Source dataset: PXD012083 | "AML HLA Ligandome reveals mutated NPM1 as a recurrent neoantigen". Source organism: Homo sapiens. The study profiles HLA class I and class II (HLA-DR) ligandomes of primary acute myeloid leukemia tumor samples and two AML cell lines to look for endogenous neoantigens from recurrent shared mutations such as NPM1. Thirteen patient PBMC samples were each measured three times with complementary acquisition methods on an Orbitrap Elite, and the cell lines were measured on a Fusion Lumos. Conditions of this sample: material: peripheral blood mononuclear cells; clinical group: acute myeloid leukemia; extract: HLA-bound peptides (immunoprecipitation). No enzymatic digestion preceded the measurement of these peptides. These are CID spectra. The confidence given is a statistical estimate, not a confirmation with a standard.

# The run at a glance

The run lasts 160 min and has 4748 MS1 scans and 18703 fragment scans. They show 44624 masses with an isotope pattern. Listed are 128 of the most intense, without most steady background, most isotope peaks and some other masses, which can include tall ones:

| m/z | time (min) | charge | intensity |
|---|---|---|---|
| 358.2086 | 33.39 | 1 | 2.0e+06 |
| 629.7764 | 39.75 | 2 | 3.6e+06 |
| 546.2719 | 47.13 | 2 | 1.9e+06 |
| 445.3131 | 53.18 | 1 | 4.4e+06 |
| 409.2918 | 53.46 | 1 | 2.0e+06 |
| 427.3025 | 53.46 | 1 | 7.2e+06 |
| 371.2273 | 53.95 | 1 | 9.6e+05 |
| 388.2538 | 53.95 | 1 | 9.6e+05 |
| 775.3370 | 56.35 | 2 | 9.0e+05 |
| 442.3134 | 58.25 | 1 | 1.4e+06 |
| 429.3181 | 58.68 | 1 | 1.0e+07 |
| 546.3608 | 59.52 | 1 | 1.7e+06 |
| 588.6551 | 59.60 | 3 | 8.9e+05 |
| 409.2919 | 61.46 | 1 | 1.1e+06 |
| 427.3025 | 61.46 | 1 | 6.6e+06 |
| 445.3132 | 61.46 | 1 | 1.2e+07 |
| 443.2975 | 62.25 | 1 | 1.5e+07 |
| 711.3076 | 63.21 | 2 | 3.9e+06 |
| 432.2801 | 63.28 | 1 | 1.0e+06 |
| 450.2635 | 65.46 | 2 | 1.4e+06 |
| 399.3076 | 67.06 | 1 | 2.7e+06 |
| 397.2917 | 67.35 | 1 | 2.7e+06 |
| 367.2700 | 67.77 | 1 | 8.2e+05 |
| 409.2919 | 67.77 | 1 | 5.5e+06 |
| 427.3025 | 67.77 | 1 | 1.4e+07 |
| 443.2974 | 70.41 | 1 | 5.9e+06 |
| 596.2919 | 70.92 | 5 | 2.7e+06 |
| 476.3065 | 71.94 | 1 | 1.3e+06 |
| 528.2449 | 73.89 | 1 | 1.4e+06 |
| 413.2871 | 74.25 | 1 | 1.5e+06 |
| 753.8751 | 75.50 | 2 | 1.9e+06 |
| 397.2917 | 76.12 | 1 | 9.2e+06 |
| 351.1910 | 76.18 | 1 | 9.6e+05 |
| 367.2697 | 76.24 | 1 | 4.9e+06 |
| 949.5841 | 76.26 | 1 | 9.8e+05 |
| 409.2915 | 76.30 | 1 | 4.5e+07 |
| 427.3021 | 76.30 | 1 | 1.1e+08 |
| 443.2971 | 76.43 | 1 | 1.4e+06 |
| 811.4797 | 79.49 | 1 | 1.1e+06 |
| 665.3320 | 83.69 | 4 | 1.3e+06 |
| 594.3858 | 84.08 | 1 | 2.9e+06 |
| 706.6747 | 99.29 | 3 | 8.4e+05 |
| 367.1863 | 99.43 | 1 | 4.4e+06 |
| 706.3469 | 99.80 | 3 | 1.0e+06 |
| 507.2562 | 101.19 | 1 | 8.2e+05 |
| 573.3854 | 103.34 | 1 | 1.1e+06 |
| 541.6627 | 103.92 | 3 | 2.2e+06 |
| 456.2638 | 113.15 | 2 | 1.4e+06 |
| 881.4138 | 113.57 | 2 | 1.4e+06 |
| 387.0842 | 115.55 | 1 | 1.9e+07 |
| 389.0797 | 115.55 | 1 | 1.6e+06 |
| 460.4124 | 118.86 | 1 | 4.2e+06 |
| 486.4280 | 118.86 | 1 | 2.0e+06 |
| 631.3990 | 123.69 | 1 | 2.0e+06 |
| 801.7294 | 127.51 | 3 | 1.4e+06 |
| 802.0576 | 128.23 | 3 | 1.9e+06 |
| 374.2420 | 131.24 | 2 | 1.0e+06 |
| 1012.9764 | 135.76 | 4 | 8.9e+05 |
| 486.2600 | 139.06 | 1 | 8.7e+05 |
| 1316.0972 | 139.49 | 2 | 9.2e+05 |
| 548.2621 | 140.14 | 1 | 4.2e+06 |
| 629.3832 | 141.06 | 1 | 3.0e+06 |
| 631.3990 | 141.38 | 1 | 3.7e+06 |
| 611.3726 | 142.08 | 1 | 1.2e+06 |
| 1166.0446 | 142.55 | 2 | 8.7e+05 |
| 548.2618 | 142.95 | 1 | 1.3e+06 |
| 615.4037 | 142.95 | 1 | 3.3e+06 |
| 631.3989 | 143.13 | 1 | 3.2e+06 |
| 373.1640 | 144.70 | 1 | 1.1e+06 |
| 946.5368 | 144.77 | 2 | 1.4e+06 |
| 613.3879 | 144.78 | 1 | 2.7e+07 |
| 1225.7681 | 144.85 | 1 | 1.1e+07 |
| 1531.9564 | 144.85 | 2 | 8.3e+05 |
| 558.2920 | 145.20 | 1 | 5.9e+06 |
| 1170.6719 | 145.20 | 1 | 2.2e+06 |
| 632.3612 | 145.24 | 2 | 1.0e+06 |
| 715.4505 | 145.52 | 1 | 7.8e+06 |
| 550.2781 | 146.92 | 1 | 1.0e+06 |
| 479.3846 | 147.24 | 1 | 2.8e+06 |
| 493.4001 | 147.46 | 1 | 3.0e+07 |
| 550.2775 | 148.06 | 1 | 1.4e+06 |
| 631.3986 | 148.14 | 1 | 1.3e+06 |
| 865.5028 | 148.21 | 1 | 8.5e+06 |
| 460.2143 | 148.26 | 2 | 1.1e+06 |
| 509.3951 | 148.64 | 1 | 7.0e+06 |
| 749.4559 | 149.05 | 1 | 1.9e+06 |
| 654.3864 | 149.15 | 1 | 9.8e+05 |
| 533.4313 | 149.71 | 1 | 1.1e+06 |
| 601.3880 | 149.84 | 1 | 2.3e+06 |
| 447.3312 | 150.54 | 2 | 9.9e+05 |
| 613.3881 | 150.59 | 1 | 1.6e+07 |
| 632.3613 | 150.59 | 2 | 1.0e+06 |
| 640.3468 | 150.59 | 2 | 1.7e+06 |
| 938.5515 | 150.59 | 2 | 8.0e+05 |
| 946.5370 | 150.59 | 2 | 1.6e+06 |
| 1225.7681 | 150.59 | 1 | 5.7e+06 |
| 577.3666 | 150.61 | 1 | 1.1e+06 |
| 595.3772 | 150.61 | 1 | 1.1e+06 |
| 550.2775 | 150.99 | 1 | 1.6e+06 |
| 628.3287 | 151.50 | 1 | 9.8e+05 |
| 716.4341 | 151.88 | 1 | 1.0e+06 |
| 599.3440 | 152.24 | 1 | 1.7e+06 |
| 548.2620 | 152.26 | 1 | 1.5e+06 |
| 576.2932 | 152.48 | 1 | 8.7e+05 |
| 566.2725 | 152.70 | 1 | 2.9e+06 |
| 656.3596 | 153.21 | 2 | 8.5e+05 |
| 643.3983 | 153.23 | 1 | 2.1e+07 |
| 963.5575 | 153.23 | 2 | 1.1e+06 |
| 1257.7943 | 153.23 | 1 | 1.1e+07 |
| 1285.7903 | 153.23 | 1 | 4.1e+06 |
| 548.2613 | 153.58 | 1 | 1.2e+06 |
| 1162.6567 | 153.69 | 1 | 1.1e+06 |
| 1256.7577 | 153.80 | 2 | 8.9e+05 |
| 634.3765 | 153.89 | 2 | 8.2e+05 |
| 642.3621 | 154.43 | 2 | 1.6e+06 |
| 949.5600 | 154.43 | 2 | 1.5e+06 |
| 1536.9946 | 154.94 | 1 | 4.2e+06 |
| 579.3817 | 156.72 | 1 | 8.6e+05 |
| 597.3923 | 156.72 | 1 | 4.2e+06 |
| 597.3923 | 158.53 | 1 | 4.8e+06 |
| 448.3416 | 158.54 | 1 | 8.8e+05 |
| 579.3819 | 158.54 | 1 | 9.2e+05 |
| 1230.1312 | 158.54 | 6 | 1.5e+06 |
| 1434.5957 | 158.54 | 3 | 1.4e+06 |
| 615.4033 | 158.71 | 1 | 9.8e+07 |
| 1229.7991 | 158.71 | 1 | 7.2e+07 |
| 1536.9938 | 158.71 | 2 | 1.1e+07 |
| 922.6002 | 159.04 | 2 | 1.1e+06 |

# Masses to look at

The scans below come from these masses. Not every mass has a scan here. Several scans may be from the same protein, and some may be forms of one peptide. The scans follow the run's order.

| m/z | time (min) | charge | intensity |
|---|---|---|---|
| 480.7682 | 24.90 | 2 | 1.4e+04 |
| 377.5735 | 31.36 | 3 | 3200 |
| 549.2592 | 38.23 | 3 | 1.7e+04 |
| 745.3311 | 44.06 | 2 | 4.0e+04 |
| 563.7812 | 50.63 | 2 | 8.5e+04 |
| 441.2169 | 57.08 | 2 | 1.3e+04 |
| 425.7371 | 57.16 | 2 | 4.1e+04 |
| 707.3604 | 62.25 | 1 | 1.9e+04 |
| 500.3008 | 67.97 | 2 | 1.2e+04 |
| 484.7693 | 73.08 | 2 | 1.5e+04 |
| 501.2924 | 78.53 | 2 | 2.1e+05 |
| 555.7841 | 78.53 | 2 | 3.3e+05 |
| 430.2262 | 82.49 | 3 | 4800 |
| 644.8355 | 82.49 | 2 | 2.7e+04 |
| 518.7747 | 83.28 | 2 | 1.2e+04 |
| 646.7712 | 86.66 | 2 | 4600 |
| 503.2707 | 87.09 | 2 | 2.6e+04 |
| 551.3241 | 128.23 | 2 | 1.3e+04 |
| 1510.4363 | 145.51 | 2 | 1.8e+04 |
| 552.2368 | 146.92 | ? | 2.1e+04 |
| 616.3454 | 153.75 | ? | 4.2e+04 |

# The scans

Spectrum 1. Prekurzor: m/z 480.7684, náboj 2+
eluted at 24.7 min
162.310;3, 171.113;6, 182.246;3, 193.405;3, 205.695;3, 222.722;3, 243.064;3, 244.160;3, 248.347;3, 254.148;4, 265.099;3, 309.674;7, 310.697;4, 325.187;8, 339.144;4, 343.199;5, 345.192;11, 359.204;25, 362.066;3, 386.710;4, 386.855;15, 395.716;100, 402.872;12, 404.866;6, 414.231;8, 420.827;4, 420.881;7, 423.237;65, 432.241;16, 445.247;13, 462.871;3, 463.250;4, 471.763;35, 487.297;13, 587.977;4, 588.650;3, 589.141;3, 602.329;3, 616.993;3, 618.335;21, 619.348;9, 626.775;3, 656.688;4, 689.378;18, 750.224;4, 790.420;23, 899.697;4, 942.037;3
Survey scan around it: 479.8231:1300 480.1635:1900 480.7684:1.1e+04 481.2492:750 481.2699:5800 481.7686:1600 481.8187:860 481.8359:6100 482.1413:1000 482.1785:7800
Peaks accounted for:
y3 +SRP: 359.20
y4 +K: 487.30
y5 +M: 618.34
y5(2+): 309.67
y7 +TA: 790.42
y7(2+): 395.72
y8(2+) +V: 445.25
b2 +AV: 171.11
b4 +TA: 343.20
b6 +MK: 602.33
b7 +S: 689.38
b7(2+): 345.19
b8(2+) +R: 423.24
y7-18(2+): 386.71
b3-18: 254.15
b4-18: 325.19
b8-18(2+): 414.23
prec-18(2+): 471.76
Hits: {"AVTAMKSRP": "very strong, 99%"}
Protein: HIG1 domain family member 2A, mitochondrial (HIGD2A, Q9BW72)

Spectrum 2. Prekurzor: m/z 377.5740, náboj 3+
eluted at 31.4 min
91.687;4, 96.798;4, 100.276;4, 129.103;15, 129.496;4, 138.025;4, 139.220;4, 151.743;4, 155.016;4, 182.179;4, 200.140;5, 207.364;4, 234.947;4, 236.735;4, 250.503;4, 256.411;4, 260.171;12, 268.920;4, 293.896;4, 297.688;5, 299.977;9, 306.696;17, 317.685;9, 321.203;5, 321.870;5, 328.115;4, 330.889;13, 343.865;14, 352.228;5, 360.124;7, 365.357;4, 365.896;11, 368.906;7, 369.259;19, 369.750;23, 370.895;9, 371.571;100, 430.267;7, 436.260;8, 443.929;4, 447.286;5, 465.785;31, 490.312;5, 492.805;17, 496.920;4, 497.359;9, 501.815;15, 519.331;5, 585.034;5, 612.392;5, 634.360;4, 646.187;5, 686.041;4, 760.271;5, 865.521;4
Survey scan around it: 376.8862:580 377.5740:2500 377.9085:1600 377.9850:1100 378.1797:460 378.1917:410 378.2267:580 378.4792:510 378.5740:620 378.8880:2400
Peaks accounted for:
y4: 519.33
y4(2+): 260.17
y5 +D: 634.36
y5(2+): 317.69
b3 +RLV: 369.26
b4 +K: 497.36
b5 +D: 612.39
b5(2+): 306.70
b7(2+) +MK: 436.26
b8(2+) +I: 492.81
y1-18: 129.10
b3-17: 352.23
b5-18(2+): 297.69
prec-18(3+): 371.57
Hits: {"RLVKDMKIK": "very strong, 99%"}
Protein: Small ribosomal subunit protein uS5 (RPS2, P15880)

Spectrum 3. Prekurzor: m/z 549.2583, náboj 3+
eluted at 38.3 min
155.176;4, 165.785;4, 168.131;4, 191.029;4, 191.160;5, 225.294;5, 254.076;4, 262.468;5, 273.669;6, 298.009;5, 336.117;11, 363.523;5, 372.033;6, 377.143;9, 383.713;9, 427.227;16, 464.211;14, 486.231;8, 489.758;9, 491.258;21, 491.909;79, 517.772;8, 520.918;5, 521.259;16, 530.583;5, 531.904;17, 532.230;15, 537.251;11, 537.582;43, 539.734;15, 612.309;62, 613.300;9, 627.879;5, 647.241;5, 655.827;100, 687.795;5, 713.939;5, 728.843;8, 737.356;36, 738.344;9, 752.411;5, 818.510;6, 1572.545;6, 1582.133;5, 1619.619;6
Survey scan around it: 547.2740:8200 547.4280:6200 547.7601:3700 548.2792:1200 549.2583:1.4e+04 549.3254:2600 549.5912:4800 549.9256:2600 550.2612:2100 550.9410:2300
Peaks accounted for:
y5(2+): 273.67
y7(2+) +GY: 383.71
y8(2+) +S: 427.23
y9(2+) +Q: 491.26
y11(2+) +NQ: 612.31
y12(2+) +S: 655.83
y13(2+) +Y: 737.36
y13(3+): 491.91
b3 +GDY: 336.12
y13-17(2+): 728.84
b6-18: 647.24
Hits: {"GDYSNQQSGYGKVSR": "very strong, 99%"}
Protein: Heterogeneous nuclear ribonucleoprotein D0 (HNRNPD, Q14103)

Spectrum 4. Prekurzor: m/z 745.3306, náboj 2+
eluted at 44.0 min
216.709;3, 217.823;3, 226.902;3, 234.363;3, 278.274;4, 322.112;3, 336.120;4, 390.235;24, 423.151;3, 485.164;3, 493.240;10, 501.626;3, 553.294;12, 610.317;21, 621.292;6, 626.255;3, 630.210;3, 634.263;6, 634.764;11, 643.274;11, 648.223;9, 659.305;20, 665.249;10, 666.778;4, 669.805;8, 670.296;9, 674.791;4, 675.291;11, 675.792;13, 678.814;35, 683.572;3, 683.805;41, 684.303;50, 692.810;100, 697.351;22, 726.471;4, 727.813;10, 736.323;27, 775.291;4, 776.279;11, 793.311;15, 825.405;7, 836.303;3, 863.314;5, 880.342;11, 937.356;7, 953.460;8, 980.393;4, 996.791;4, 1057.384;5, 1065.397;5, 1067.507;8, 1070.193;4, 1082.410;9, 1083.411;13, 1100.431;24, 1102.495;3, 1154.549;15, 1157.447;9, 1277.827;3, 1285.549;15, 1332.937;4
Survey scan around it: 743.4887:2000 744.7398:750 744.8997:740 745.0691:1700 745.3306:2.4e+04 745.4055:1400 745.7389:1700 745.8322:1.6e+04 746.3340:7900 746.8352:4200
Peaks accounted for:
y4: 390.24
y5 +Y: 553.29
y6 +G: 610.32
y7 +S: 697.35
y8 +Q: 825.41
y9 +Q: 953.46
y10 +N: 1067.51
y11 +S: 1154.55
y12(2+) +Y: 659.31
b3 +GDY: 336.12
b4 +S: 423.15
b6 +NQ: 665.25
b7 +Q: 793.31
b8 +S: 880.34
b9 +G: 937.36
b10 +Y: 1100.43
b11 +G: 1157.45
b12 +K: 1285.55
b12(2+): 643.27
b13(2+) +V: 692.81
b6-17: 648.22
b7-18: 775.29
b7-17: 776.28
b8-17: 863.31
b10-18: 1082.41
b10-17: 1083.41
b12-18(2+): 634.26
b12-17(2+): 634.76
b13-18(2+): 683.81
b13-17(2+): 684.30
prec-18(2+): 736.32
Hits: {"GDYSNQQSGYGKVS": "very strong, 99%"}
Protein: Heterogeneous nuclear ribonucleoprotein D0 (HNRNPD, Q14103)

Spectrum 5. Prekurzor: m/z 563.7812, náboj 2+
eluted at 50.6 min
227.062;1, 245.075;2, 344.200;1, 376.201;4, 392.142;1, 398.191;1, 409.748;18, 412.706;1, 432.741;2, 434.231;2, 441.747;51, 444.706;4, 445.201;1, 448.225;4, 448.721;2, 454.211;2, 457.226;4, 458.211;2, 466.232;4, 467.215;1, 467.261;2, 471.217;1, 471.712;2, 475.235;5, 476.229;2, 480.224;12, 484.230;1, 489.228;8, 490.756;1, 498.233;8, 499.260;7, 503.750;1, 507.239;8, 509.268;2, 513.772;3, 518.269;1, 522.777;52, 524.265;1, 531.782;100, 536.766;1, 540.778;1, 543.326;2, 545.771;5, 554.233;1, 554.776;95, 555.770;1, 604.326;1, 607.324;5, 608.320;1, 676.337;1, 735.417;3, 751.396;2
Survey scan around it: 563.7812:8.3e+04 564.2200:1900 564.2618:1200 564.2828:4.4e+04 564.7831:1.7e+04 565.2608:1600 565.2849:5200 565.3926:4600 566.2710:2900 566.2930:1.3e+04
Peaks accounted for:
y5: 607.32
y6 +K: 735.42
y7(2+) +F: 441.75
y8(2+) +D: 499.26
b2 +ED: 245.08
b3 +F: 392.14
b5 +KR: 676.34
b8(2+) +M[+15.9949]TA: 498.23
y5-64: 543.33
y7-64(2+): 409.75
y7-18(2+): 432.74
y8-64(2+): 467.26
y8-17(2+): 490.76
b2-18: 227.06
b8-18(2+): 489.23
prec-64(2+): 531.78
prec-18(2+): 554.78
RM[+15.9949]TA internal: 476.23
Hits: {"EDFKRM[+15.9949]TAL": "very strong, 99%"}
Protein: Carnitine O-palmitoyltransferase 1, liver isoform (CPT1A, P50416)

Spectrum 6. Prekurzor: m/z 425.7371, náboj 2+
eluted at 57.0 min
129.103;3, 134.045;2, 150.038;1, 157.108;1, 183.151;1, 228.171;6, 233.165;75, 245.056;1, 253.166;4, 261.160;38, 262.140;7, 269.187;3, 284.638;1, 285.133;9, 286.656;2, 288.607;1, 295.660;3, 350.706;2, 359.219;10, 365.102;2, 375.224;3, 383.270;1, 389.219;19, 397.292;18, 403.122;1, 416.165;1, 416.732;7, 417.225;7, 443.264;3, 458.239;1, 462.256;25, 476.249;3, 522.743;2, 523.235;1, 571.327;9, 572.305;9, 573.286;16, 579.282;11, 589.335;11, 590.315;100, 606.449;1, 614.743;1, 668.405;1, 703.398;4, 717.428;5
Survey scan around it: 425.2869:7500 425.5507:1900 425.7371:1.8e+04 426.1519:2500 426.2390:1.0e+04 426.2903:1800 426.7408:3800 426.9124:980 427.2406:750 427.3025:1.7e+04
Peaks accounted for:
y1 +D: 134.05
y2 +K: 262.14
y3 +L: 375.22
y4 +S: 462.26
y5 +Q: 590.32
y5(2+): 295.66
y6 +I: 703.40
b2 +FI: 261.16
b3 +Q: 389.22
b4 +S: 476.25
b5 +L: 589.34
b6 +K: 717.43
b6(2+): 359.22
y5-17: 573.29
y5-18(2+): 286.66
b4-18: 458.24
b5-18: 571.33
b5-17: 572.31
b6-17(2+): 350.71
a2: 233.17
prec-18(2+): 416.73
prec-17(2+): 417.23
Hits: {"FIQSLKD": "strong, 90%"}

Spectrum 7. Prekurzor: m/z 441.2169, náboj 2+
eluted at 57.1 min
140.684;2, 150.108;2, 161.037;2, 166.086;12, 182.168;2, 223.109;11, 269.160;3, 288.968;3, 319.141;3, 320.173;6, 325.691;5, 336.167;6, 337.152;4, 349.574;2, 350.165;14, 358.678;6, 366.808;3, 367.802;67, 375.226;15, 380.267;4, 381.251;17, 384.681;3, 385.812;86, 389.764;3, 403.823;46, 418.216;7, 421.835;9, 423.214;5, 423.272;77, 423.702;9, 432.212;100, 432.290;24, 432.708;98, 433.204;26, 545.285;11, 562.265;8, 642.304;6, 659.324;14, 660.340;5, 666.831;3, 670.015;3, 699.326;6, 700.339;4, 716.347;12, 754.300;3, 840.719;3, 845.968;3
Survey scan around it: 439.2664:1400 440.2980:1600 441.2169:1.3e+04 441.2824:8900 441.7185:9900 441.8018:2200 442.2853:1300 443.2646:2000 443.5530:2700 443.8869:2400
Peaks accounted for:
y1 +F: 166.09
y2 +G: 223.11
y3 +N: 337.15
y6 +GPA: 562.27
b2 +YR: 320.17
b5 +GPA: 545.29
b6 +N: 659.32
b7 +G: 716.35
b7(2+): 358.68
y3-18: 319.14
b6-17: 642.30
b7-17: 699.33
b7-17(2+): 350.17
prec-18(2+): 432.21
prec-17(2+): 432.71
Hits: {"YRGPANGF": "very strong, 98%"}
Protein: Caprin-1 (CAPRIN1, Q14444)

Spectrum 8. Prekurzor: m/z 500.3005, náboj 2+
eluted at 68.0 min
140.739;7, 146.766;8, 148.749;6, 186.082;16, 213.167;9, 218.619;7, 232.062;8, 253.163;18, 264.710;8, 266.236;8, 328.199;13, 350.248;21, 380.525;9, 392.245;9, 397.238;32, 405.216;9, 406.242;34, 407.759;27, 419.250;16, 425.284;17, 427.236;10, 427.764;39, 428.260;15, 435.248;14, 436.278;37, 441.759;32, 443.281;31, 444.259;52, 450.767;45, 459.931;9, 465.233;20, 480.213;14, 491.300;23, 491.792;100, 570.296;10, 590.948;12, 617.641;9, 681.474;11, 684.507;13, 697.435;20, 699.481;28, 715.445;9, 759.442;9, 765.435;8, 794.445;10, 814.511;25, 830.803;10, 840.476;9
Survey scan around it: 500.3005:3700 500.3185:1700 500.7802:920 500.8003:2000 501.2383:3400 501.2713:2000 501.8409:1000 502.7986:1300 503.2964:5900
Peaks accounted for: none
Hits: not identified

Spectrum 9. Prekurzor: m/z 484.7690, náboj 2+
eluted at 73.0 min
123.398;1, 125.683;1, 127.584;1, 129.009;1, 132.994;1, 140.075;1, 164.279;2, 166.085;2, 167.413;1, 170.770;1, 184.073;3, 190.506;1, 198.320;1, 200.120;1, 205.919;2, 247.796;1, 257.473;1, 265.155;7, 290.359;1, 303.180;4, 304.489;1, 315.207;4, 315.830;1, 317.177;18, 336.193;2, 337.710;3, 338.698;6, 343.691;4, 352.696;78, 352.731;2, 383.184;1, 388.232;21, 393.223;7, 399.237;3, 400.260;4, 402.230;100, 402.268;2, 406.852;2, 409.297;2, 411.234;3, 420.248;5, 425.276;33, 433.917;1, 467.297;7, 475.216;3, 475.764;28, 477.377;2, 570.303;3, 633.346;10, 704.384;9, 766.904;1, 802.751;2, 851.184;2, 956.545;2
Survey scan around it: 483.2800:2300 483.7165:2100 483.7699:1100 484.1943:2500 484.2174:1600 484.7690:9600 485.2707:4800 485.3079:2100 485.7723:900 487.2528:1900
Peaks accounted for:
y1 +F: 166.09
y2 +V: 265.16
y3 +A: 336.19
y5 +PH: 570.30
y7(2+) +RI: 420.25
b3 +ERI: 399.24
b5 +PH: 633.35
b5(2+): 317.18
b6 +A: 704.38
b6(2+): 352.70
b7(2+) +V: 402.23
b6-18(2+): 343.69
b7-18(2+): 393.22
prec-18(2+): 475.76
Hits: {"ERIPHAVF": "very strong, 98%"}
Protein: Volume-regulated anion channel subunit LRRC8C (LRRC8C, Q8TDW0) (or a close relative)

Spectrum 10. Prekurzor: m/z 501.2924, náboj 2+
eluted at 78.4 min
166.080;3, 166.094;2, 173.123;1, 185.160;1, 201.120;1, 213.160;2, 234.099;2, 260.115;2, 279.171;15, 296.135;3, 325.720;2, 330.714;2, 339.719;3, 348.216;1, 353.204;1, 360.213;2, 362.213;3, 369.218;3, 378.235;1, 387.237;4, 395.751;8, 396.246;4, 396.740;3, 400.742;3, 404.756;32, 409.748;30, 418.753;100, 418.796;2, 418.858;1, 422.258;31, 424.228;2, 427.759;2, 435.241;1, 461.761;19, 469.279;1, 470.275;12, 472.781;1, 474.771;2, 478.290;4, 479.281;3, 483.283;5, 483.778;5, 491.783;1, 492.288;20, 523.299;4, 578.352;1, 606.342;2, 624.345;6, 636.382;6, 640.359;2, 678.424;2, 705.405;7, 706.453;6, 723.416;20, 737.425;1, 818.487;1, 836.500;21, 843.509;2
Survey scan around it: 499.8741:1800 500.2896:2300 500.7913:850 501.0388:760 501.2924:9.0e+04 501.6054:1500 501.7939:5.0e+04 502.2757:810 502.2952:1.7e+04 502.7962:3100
Peaks accounted for:
y2 +LF: 279.17
y3 +V: 378.24
y4 +T: 479.28
y5 +V: 578.35
y6 +K: 706.45
y7 +H: 843.51
y7(2+): 422.26
y8(2+) +T: 472.78
b3 +GTH: 296.14
b4 +K: 424.23
b5 +V: 523.30
b6 +T: 624.35
b7 +V: 723.42
b7(2+): 362.21
b8 +L: 836.50
b8(2+): 418.75
b6-18: 606.34
b7-18: 705.41
b7-18(2+): 353.20
b8-18: 818.49
b8-18(2+): 409.75
prec-18(2+): 492.29
VL internal: 213.16
Hits: {"GTHKVTVLF": "very strong, 99%"}
Protein: Filamin-A (FLNA, P21333)

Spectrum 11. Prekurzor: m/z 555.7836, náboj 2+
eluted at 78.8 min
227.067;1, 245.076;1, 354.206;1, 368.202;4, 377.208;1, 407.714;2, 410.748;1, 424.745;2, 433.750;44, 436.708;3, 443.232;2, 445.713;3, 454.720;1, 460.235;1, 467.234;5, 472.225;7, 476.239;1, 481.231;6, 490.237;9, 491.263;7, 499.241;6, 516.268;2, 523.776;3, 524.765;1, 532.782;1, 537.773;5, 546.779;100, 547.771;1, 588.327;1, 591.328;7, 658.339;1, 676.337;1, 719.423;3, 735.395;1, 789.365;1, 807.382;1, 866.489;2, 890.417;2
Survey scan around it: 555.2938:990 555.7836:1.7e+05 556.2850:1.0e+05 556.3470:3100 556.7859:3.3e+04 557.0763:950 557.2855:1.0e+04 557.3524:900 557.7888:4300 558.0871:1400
Relative to scan 5, the neutral mass is about 16.00 Da lighter. Shared peaks include that scan's b2 and b5. Moved by the same mass, divided by the ion's charge: scan 5's b8(2+) to 490.24, y5 to 591.33, y6 to 719.42, y7(2+) to 433.75, y8(2+) to 491.26.
Peaks accounted for:
y5: 591.33
y6 +K: 719.42
y7 +F: 866.49
y7(2+): 433.75
y8(2+) +D: 491.26
b2 +ED: 245.08
b5 +FKR: 676.34
b6 +M: 807.38
b7(2+) +T: 454.72
b8(2+) +A: 490.24
y7-18(2+): 424.75
b2-18: 227.07
b6-18: 789.37
b7-18: 890.42
b7-18(2+): 445.71
b8-18(2+): 481.23
prec-18(2+): 546.78
RMTA internal: 460.24
Hits: {"EDFKRMTAL": "very strong, 99%"}
Protein: Carnitine O-palmitoyltransferase 1, liver isoform (CPT1A, P50416)

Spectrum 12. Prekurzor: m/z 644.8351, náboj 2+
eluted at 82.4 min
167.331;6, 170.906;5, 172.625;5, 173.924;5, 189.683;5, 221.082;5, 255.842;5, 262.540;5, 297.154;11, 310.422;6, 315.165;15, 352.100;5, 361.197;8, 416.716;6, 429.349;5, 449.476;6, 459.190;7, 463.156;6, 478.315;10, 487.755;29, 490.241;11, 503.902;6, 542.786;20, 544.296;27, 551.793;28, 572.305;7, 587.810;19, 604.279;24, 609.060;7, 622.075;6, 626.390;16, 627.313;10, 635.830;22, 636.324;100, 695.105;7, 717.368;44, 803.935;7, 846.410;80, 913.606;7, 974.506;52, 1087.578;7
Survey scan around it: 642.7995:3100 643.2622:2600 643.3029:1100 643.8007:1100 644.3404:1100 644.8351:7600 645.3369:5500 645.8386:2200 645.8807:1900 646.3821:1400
Peaks accounted for:
y2 +RW: 361.20
y3 +E: 490.24
y4 +N: 604.28
y5 +L: 717.37
y6 +E: 846.41
y7 +K: 974.51
y7(2+): 487.76
y8 +I: 1087.58
y8(2+): 544.30
y9(2+) +S: 587.81
b3 +NSI: 315.17
b5 +KE: 572.31
b9(2+): 542.79
b3-18: 297.15
prec-18(2+): 635.83
prec-17(2+): 636.32
Hits: {"NSIKELNERW": "very strong, 99%"}
Protein: Spectrin alpha chain, non-erythrocytic 1 (SPTAN1, Q13813)

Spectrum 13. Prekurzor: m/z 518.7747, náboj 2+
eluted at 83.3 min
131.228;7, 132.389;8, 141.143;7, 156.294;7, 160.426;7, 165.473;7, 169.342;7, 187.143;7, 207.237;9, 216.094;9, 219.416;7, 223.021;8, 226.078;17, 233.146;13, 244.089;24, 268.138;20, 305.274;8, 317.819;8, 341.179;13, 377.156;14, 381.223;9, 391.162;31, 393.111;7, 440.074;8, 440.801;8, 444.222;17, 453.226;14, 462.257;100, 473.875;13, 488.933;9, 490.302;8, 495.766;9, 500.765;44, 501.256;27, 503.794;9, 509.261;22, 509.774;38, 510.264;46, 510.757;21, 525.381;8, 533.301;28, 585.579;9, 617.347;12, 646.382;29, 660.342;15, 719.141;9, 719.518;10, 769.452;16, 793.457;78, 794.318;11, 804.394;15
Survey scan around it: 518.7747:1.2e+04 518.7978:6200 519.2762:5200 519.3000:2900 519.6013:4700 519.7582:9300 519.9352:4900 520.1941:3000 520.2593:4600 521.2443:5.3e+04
Peaks accounted for:
y2 +TL: 233.15
y5 +RGS: 533.30
y6 +I: 646.38
y7 +F: 793.46
b2 +NE: 244.09
b3 +F: 391.16
b5 +IR: 660.34
b7 +GS: 804.39
b8(2+) +T: 453.23
b2-18: 226.08
b8-18(2+): 444.22
a2: 216.09
prec-18(2+): 509.77
prec-17(2+): 510.26
Hits: {"NEFIRGSTL": "very strong, 99%"}
Protein: Coatomer subunit beta (COPB1, P53618)

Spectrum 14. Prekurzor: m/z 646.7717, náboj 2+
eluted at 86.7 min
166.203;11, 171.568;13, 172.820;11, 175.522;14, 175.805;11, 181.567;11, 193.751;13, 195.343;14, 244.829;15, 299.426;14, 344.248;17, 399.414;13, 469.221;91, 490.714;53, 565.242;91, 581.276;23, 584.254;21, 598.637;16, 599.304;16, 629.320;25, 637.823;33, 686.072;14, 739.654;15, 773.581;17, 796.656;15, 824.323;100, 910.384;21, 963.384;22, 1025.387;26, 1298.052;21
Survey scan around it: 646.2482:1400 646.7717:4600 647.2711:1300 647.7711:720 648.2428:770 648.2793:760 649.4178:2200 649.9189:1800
Peaks accounted for:
y3 +RMY: 469.22
y4 +D: 584.25
y6 +YY: 910.38
y7 +D: 1025.39
b6: 824.32
b7(2+) +R: 490.71
b7-17: 963.38
Hits: {"[-17.0265]-QRDYYDRMY": "very strong, 99%"}
Protein: Heterogeneous nuclear ribonucleoproteins C1/C2 (HNRNPC, P07910)

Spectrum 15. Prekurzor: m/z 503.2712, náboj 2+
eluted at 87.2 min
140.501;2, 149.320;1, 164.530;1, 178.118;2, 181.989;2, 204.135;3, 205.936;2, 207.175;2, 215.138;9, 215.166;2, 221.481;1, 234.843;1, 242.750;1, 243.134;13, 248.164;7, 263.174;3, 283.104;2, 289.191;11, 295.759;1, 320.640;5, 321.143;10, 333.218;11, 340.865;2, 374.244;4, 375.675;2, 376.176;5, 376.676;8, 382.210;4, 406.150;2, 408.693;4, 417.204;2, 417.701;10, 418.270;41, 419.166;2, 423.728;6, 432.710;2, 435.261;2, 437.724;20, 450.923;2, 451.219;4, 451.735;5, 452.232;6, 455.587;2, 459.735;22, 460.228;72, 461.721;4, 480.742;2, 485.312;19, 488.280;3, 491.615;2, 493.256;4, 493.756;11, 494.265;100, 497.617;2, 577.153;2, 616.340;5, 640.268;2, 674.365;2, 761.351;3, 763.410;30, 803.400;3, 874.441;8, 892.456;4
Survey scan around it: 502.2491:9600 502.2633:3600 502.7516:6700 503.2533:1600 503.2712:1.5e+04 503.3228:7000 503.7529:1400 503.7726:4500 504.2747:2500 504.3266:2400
Peaks accounted for:
y4: 488.28
y5 +Q: 616.34
y6 +F: 763.41
y6(2+): 382.21
y7 +E: 892.46
b2 +LE: 243.13
b5 +FQR: 674.37
b6 +E: 803.40
b7 +A: 874.44
b7(2+): 437.72
a2: 215.14
prec-18(2+): 494.27
Hits: {"LEFQREAI": "weak, 50%", "IEFQREAL": "weak, 50%"}
The sequence fits with Ile and with Leu.
Protein: Charged multivesicular body protein 4a (CHMP4A, Q9BY43) (or a close relative)

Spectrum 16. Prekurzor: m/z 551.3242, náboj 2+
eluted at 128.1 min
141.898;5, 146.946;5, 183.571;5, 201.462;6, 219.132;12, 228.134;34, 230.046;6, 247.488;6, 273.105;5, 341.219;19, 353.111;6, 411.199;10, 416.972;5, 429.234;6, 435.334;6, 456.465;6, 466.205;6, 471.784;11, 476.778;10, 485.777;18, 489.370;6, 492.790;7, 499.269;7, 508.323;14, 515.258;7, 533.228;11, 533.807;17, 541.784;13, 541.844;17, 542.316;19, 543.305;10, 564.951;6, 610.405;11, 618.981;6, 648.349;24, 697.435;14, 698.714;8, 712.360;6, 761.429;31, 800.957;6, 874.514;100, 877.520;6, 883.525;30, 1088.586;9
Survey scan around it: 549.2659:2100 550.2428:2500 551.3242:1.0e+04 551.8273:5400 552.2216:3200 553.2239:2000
Peaks accounted for:
y2 +SL: 219.13
y5 +RSW: 648.35
y6 +I: 761.43
y7 +L: 874.51
b2 +VQ: 228.13
b3 +L: 341.22
b5 +IR: 610.41
b6 +S: 697.44
b7 +W: 883.53
b8(2+) +S: 485.78
y8-18(2+): 492.79
b8-18(2+): 476.78
prec-18(2+): 542.32
IRSW internal: 543.31
Hits: {"VQLIRSWSL": "very strong, 99%"}
Protein: Plectin (PLEC, Q15149)

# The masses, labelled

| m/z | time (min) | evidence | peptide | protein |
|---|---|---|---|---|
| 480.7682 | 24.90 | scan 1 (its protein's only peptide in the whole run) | AVTAMKSRP | HIGD2A (rests on one peptide) |
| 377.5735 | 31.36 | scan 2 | RLVKDMKIK | RPS2 |
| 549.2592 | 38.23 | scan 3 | GDYSNQQSGYGKVSR | HNRNPD |
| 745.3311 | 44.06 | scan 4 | GDYSNQQSGYGKVS | HNRNPD |
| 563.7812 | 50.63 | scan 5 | EDFKRM[+15.9949]TAL | CPT1A |
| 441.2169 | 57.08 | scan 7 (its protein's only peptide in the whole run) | YRGPANGF | CAPRIN1 (rests on one peptide) |
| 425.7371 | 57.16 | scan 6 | FIQSLKD | - |
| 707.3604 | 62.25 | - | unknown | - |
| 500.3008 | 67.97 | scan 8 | unknown | - |
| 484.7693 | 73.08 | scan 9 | ERIPHAVF | LRRC8C (or a close relative) |
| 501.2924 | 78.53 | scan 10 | GTHKVTVLF | FLNA |
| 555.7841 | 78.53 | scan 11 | EDFKRMTAL | CPT1A |
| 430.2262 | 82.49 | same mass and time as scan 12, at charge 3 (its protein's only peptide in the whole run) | NSIKELNERW | SPTAN1 (rests on one peptide) |
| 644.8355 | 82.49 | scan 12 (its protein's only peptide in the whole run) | NSIKELNERW | SPTAN1 (rests on one peptide) |
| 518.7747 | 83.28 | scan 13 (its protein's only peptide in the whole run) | NEFIRGSTL | COPB1 (rests on one peptide) |
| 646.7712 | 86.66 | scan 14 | [-17.0265]-QRDYYDRMY | HNRNPC |
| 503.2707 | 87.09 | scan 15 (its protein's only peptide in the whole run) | LEFQREAI (I or L uncertain) | CHMP4A (or a close relative) (rests on one peptide) |
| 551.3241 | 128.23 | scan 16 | VQLIRSWSL | PLEC |
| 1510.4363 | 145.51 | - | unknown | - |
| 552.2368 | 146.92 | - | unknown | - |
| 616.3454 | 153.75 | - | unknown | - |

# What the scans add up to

- Scans 3 and 4: 2 peptides of Heterogeneous nuclear ribonucleoprotein D0 (HNRNPD, Q14103). These scans cover residues 330-344 of its 355 residues.